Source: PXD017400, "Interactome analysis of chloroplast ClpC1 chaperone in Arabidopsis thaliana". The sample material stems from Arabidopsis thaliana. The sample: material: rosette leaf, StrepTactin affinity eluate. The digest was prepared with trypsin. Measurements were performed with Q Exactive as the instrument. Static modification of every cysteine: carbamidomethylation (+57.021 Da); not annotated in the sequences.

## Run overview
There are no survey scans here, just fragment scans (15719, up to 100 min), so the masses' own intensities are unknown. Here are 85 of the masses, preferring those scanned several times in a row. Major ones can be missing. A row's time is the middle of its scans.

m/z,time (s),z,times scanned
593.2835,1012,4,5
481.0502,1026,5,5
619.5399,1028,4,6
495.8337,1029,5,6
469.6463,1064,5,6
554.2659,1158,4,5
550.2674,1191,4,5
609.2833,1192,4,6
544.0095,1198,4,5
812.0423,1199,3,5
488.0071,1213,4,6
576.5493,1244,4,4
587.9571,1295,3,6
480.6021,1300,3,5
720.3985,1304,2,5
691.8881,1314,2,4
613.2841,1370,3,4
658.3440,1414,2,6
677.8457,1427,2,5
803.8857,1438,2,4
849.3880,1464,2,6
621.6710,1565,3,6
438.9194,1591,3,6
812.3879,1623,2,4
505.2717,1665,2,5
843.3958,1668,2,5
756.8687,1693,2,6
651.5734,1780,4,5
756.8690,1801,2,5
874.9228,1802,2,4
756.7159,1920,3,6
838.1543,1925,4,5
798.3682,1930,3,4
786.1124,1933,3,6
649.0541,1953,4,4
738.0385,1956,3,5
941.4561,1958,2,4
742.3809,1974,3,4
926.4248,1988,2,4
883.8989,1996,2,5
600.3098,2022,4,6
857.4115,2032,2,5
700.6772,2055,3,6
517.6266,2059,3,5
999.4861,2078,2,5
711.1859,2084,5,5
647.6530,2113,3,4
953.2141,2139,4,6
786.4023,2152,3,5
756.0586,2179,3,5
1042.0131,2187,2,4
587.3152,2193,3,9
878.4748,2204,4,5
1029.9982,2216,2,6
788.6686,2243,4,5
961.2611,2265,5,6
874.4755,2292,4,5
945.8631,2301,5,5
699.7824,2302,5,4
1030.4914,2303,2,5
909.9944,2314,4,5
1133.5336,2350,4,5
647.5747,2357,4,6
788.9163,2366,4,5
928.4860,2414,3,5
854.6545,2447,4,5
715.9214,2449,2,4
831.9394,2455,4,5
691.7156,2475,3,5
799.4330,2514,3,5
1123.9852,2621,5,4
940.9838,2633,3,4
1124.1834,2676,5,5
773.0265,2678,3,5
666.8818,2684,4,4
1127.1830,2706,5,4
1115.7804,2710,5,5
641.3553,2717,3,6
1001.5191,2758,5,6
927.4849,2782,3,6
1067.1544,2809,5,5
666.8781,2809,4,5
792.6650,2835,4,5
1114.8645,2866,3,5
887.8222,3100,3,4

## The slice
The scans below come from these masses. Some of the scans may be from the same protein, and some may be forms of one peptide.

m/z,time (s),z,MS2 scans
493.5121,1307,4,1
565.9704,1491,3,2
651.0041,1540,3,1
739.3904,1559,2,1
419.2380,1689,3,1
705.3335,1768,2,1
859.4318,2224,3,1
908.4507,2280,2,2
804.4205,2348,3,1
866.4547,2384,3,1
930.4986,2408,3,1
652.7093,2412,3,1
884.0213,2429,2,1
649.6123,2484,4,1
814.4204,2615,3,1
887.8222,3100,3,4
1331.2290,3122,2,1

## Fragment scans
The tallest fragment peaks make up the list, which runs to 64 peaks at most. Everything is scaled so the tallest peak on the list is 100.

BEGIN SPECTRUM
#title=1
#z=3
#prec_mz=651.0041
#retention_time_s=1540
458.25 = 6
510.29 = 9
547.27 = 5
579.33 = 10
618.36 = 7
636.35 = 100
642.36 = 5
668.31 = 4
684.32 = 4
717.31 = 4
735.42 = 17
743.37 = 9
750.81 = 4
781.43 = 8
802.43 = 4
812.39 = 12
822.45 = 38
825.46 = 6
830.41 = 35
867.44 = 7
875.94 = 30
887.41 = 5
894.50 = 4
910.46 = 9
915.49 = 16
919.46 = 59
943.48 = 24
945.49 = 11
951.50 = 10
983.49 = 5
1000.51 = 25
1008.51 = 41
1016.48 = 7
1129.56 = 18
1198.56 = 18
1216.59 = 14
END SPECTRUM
Matches:
1) ISAERGESIGESVGYQIR - 0.99
From: DExH-box ATP-dependent RNA helicase DExH1 (At2g35920, F4ILR7)
Identified fragments:
636.35 y5+
919.46 y17++
1008.51 y9+
822.45 y7+
830.41 b8+
875.94 y16++
1000.51 b10+
943.48 b9+
1129.56 b11+
1198.56 b12-H2O+
735.42 y6+
915.49 a9+
1216.59 b12+
812.39 b8-H2O+
951.50 y8+
579.33 y4+
910.46 y17-H2O++
743.37 b7+
867.44 y16-NH3++
983.49 b10-NH3+

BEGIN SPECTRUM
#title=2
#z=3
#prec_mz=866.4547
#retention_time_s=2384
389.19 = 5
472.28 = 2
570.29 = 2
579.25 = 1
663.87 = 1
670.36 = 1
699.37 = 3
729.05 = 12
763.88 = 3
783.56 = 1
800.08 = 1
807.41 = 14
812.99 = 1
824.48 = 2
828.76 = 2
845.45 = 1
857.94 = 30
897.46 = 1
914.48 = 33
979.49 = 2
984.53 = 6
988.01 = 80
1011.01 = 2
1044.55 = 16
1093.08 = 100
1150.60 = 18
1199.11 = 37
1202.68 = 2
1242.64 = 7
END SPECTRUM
Matches:
1) ISPDPIFLTSEASSVGGFYAINRR - 0.90
From: Clathrin heavy chain 1 (CHC1, Q0WNJ6) (or a close relative)
Identified fragments:
1093.08 y20++
988.01 y18++
1199.11 y22++
914.48 y17++
857.94 y16++
1150.60 y21++
1044.55 y19++
807.41 y15++
1242.64 y23++
984.53 b9+
763.88 y14++
699.37 y13++
979.49 y8-NH3+
828.76 y23+++
570.29 PDPIF internal

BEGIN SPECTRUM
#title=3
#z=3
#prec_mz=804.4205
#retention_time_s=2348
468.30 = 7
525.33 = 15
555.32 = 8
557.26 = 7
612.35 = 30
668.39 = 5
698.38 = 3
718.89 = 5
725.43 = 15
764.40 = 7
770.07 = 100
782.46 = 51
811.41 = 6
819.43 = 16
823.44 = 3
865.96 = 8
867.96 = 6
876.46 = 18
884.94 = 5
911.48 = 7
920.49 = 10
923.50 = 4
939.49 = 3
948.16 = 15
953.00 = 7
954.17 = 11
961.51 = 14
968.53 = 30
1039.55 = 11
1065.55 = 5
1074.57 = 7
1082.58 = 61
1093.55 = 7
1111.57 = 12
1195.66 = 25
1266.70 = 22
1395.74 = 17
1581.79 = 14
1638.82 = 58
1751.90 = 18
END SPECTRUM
Matches: no confident match

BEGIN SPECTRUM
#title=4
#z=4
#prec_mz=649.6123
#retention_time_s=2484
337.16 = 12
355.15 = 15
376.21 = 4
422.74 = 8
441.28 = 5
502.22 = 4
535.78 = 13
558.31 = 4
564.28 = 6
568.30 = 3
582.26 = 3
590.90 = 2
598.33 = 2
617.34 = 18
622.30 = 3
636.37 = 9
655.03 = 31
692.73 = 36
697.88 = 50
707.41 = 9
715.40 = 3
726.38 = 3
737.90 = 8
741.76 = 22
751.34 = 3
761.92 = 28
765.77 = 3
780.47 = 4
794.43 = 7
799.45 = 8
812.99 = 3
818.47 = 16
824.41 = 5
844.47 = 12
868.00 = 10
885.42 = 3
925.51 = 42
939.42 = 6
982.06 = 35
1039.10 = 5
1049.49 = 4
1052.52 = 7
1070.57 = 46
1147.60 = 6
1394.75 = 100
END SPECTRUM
Matches:
1) EATAFLLDVLKPNLPEHAFLQTK - 0.99
From: Clathrin heavy chain 1 (CHC1, Q0WNJ6)
Identified fragments:
1394.75 y12+
697.88 y12++
1070.57 y9+
925.51 y16++
692.73 y18+++
982.06 y17++
761.92 y13++
741.76 y19+++
617.34 y16+++
818.47 y14++
535.78 y9++
844.47 y7+
868.00 y15++
636.37 y5+
707.41 y6+
422.74 y7++

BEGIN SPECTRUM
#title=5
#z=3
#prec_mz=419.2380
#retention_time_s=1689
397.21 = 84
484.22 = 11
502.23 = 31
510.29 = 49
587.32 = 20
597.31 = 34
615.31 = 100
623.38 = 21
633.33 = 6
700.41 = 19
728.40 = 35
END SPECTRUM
Matches:
1) EFDKILIYSK - 0.90
From: Clathrin heavy chain 1 (CHC1, Q0WNJ6) (or a close relative)
Identified fragments:
615.31 b5-H2O+
397.21 y3+
510.29 y4+
728.40 b6-H2O+
502.23 b4-H2O+
623.38 y5+
633.33 b5+

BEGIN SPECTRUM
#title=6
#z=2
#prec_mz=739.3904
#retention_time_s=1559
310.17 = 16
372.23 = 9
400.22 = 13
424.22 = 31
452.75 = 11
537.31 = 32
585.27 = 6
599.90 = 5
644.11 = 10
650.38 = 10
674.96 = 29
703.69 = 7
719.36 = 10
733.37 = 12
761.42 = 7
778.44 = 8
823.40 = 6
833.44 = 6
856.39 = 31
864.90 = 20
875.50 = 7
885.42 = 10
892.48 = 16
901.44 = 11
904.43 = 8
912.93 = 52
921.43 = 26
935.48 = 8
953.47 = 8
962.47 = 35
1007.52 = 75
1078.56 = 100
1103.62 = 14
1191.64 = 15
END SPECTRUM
Matches:
1) TANLAN[+0.9840]NQIINYK - 0.85
2) TANLANN[+0.9840]QIINYK - 0.10
Same sequence; the site is what is uncertain.
From: Clathrin heavy chain 1 (CHC1, Q0WNJ6) (or a close relative)
Identified fragments (best match):
1078.56 y9+
1007.52 y8+
537.31 y4+
424.22 y3+
892.48 y7+
310.17 y2+
1191.64 y10+
400.22 b4+
650.38 y5+
778.44 y6+
761.42 y6-NH3+

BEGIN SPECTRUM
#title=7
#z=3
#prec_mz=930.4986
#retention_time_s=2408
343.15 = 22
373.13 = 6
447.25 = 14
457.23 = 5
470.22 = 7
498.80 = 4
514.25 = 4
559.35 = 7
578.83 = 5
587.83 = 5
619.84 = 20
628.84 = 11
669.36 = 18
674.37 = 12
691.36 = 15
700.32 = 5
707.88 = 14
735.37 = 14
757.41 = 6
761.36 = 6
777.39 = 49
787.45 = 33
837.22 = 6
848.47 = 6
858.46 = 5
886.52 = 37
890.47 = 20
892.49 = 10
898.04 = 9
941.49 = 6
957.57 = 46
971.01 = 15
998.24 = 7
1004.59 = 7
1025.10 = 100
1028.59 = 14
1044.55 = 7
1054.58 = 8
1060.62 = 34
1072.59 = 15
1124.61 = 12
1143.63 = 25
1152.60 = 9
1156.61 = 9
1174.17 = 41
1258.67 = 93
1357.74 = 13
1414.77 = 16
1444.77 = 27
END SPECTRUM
Matches:
1) IVTDEKATTLTTASVDDAAVIDDLIAK - 0.99
From: Ubiquitin-activating enzyme E1 1 (UBA1, P93028)
Identified fragments:
1258.67 y12+
957.57 y9+
886.52 y8+
787.45 y7+
1444.77 y14+
1143.63 y11+
1414.77 b14-H2O+
1072.59 b10+
1028.59 y10+
707.88 b14-H2O++
1357.74 y13+
674.37 y6+
628.84 b12-H2O++
1156.61 b11-NH3+
1054.58 b10-H2O+
559.35 y5+
941.49 b9-H2O+
757.41 b7+
457.23 IDDL internal
858.46 b8+

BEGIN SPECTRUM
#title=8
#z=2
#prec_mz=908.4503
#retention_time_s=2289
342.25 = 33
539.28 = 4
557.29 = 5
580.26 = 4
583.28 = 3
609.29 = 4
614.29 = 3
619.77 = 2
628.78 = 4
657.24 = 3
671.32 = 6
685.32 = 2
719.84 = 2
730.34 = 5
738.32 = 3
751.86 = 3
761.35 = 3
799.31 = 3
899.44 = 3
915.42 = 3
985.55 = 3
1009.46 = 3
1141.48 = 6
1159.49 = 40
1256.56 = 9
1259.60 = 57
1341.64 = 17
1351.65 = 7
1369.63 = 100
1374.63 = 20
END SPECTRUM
Matches:
1) EALKDPGDFLFSDFSK - 0.90
From: Ubiquitin-activating enzyme E1 1 (UBA1, P93028)
Identified fragments:
1259.60 y11+
1374.63 y12+
557.29 b5+
730.34 y6+
539.28 b5-H2O+
899.44 precursor-H2O++
751.86 y13++

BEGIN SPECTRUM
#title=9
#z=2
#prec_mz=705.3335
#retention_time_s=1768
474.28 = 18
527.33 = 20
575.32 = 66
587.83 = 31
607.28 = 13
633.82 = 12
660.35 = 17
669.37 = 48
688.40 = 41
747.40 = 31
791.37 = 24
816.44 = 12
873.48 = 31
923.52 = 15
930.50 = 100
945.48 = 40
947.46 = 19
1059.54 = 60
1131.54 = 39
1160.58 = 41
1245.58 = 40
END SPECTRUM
Matches: none found
A peptide near this m/z would explain some peaks: HTVSKLIGSPPGYVGYTEGGQLTEAVR, charge 4, m/z 704.87; its peaks: y8+ 873.48, b9+ 923.52, y9+ 930.50, y10+ 1059.54, y11+ 1160.58

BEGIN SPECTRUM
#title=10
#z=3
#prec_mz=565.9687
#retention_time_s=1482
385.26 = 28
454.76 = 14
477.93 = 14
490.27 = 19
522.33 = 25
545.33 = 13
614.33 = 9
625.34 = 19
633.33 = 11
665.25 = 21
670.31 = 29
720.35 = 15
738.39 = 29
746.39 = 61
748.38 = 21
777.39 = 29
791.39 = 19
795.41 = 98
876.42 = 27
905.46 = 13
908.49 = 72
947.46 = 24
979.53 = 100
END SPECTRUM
Matches:
1) TVM[+15.9949]VGNVALGSEHPIR - 0.90
From: 4-hydroxy-3-methylbut-2-en-1-yl diphosphate synthase (ferredoxin), chloroplastic (ISPG, F4K0E8)
Identified fragments:
979.53 y9+
795.41 y7+
908.49 y8+
738.39 y6+
777.39 y7-H2O+
385.26 y3+
748.38 y14++
490.27 y9++
625.34 y12++
454.76 y8++

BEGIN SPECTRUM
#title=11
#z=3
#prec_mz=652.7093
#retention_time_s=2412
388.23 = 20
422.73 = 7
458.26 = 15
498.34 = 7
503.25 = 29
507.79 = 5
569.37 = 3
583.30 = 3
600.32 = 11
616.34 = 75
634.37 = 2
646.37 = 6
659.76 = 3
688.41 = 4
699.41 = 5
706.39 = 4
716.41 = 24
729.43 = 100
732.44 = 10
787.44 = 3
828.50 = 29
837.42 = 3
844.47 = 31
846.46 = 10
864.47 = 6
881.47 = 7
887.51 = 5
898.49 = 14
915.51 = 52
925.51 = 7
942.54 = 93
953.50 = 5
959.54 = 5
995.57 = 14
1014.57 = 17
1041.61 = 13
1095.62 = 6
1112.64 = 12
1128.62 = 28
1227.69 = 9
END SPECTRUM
Matches:
1) KFNLNVQAVNVLLDNVR - 0.99
From: Clathrin heavy chain 1 (CHC1, Q0WNJ6) (or a close relative)
Identified fragments:
729.43 y6+
942.54 y8+
616.34 y5+
915.51 b8+
844.47 b7+
503.25 y4+
828.50 y7+
1128.62 b10+
716.41 b6+
388.23 y3+
1014.57 b9+
458.26 b8++
898.49 b8-NH3+
1041.61 y9+
1112.64 y10+
600.32 b5-NH3+
1227.69 b11+
422.73 b7++
925.51 y8-NH3+
1095.62 y10-NH3+
507.79 b9++
887.51 a8+
688.41 a6+

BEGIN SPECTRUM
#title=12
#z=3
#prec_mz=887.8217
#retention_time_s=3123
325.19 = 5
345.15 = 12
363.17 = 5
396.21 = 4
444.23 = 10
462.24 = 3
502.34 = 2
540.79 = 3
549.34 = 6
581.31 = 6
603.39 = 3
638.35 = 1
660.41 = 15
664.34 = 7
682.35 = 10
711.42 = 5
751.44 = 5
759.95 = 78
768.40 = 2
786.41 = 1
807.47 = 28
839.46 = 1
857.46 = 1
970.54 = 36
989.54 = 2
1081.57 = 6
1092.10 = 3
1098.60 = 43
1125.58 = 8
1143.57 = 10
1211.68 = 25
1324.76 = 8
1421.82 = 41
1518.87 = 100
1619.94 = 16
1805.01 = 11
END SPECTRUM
Matches:
1) FQSVPVQAGQTPPLLQYFGTLLTR - 0.99
From: Clathrin heavy chain 1 (CHC1, Q0WNJ6) (or a close relative)
Identified fragments:
1518.87 y13+
759.95 y13++
1098.60 y9+
1421.82 y12+
970.54 y8+
807.47 y7+
1211.68 y10+
1619.94 y14+
660.41 y6+
345.15 b3-H2O+
1805.01 y16+
1143.57 b11+
444.23 b4-H2O+
1125.58 b11-H2O+
1324.76 y11+
549.34 PPLLQ internal
581.31 PVQAGQ internal
1081.57 y9-NH3+
325.19 PVQ internal
363.17 b3+
751.44 y13-NH3++
711.42 y12++
540.79 y9-H2O++
603.39 y5+
1092.10 y20-NH3++
462.24 b4+
502.34 y4+
768.40 b7-H2O+
857.46 b8+
786.41 b7+

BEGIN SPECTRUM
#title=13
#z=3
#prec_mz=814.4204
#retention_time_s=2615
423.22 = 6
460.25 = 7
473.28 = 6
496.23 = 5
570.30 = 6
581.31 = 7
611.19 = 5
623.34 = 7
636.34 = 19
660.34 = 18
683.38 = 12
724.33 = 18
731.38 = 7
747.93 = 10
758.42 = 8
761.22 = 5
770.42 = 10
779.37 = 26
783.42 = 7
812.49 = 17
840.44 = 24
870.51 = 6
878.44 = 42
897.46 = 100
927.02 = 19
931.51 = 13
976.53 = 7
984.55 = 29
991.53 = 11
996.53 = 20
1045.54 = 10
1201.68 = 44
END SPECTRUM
Matches:
1) ISPDPIFLTSEASSVGGFYAINR - 0.90
From: Clathrin heavy chain 1 (CHC1, Q0WNJ6) (or a close relative)
Identified fragments:
897.46 y8+
984.55 b9+
840.44 y7+
996.53 y9+
636.34 y5+
683.38 PDPIFL internal
770.42 b7+
783.42 y6+
623.34 b6+
570.30 PDPIF internal
473.28 y4+

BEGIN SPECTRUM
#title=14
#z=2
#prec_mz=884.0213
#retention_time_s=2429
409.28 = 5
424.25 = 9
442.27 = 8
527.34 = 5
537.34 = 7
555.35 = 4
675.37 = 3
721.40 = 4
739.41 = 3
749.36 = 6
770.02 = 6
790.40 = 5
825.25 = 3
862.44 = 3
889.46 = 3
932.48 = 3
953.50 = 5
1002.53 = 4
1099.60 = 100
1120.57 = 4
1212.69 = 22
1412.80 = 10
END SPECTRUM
Matches:
1) LLQSLIPIVDQSVVDK - 0.90
From: Serine/threonine-protein phosphatase 2A 65 kDa regulatory subunit A alpha isoform (PP2AA1, Q38845)
Identified fragments:
1099.60 y10+
1212.69 y11+
1412.80 y13+
442.27 b4+
537.34 b5-H2O+
790.40 y7+
555.35 b5+
889.46 y8+
675.37 y6+

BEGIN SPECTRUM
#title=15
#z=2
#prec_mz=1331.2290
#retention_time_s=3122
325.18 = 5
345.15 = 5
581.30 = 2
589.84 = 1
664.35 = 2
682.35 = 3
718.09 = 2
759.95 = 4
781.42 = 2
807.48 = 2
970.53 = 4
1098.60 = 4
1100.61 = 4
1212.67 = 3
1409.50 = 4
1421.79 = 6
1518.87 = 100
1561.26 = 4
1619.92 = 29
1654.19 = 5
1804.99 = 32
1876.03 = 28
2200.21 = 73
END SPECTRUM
Same neutral mass as scan 12, at another charge and at about the same time. Recurring here: that scan's y7+, y8+, y9+, y12+, y13+, y13++, y14+ and y16+.
Matches:
1) FQSVPVQAGQTPPLLQYFGTLLTR - 0.90
From: Clathrin heavy chain 1 (CHC1, Q0WNJ6) (or a close relative)
Identified fragments:
1518.87 y13+
2200.21 y20+
1804.99 y16+
1619.92 y14+
1876.03 y17+
1421.79 y12+
759.95 y13++
1098.60 y9+
1100.61 y20++
970.53 y8+
581.30 PVQAGQ internal
807.48 y7+

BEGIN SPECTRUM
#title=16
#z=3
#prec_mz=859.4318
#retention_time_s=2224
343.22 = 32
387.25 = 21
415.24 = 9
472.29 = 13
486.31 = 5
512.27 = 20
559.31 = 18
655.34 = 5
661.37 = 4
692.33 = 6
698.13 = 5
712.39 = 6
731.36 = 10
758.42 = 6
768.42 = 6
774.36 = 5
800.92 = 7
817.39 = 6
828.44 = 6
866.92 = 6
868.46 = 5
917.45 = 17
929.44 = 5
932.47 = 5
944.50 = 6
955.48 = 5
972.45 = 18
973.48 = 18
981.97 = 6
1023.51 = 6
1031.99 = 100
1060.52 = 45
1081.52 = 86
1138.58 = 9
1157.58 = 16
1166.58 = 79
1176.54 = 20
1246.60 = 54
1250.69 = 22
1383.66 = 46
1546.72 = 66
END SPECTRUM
Matches:
1) MLGLVTQTSVYHWSIEGDSEPVK - 0.99
From: Clathrin heavy chain 1 (CHC1, Q0WNJ6)
Identified fragments:
1031.99 y18++
1081.52 y19++
1166.58 y21++
1546.72 y13+
1246.60 y11+
1383.66 y12+
1060.52 y10+
559.31 y5+
973.48 y9+
972.45 y17-H2O++
917.45 y16++
1157.58 y21-H2O++
472.29 y4+
731.36 y7+
415.24 b4+
866.92 y15++
692.33 y12++
955.48 y9-H2O+

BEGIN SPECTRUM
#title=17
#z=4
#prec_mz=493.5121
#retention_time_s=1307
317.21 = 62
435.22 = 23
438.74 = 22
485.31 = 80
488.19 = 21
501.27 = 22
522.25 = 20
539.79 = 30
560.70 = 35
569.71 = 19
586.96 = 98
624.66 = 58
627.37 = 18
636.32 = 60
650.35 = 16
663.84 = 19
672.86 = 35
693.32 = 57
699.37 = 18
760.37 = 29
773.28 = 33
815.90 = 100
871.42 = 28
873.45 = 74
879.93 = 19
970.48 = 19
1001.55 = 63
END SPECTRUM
Matches:
1) VIKDEN[+0.9840]GNVKLDCPAIGK - 0.50
2) VIKDENGN[+0.9840]VKLDCPAIGK - 0.45
Same sequence; the site is what is uncertain.
From: Heat shock 70 kDa protein 7, chloroplastic (HSP70-7, Q9LTX9)
Identified fragments (best match):
815.90 y15++
586.96 y16+++
485.31 y5+
873.45 y8+
1001.55 y9+
317.21 y3+
624.66 y17+++
760.37 y7+
871.42 b8+
501.27 y9++
488.19 KDEN[+0.9840] internal
879.93 y16++
663.84 b12++
970.48 b9+

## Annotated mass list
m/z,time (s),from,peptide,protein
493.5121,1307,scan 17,VIKDEN[+0.9840]GNVKLDCPAIGK (site uncertain),HSP70-7
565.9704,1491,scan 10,TVM[+15.9949]VGNVALGSEHPIR,ISPG
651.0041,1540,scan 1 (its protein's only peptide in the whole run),ISAERGESIGESVGYQIR,At2g35920 (rests on one peptide)
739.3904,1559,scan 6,TANLAN[+0.9840]NQIINYK (site uncertain),CHC1 (or a close relative)
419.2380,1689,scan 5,EFDKILIYSK,CHC1 (or a close relative)
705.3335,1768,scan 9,no label,-
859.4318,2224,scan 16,MLGLVTQTSVYHWSIEGDSEPVK,CHC1
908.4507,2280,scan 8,EALKDPGDFLFSDFSK,UBA1
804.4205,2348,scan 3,no label,-
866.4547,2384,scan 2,ISPDPIFLTSEASSVGGFYAINRR,CHC1 (or a close relative)
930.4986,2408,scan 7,IVTDEKATTLTTASVDDAAVIDDLIAK,UBA1
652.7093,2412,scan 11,KFNLNVQAVNVLLDNVR,CHC1 (or a close relative)
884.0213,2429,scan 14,LLQSLIPIVDQSVVDK,PP2AA1
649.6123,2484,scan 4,EATAFLLDVLKPNLPEHAFLQTK,CHC1
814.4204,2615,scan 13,ISPDPIFLTSEASSVGGFYAINR,CHC1 (or a close relative)
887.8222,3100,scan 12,FQSVPVQAGQTPPLLQYFGTLLTR,CHC1 (or a close relative)
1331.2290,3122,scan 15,FQSVPVQAGQTPPLLQYFGTLLTR,CHC1 (or a close relative)

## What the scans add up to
- Scans 2, 4, 5, 6, 11, 12, 13, 15 and 16: 8 peptides of Clathrin heavy chain 1 (CHC1, Q0WNJ6). These scans cover residues 124-146, 151-163, 311-334, 414-437, 510-519, 575-597 and 1088-1104 of its 1705 residues. 6 of the peptides could also come from a close relative.
- Scans 7 and 8: 2 peptides of Ubiquitin-activating enzyme E1 1 (UBA1, P93028). These scans cover residues 334-349 and 835-861 of its 1080 residues.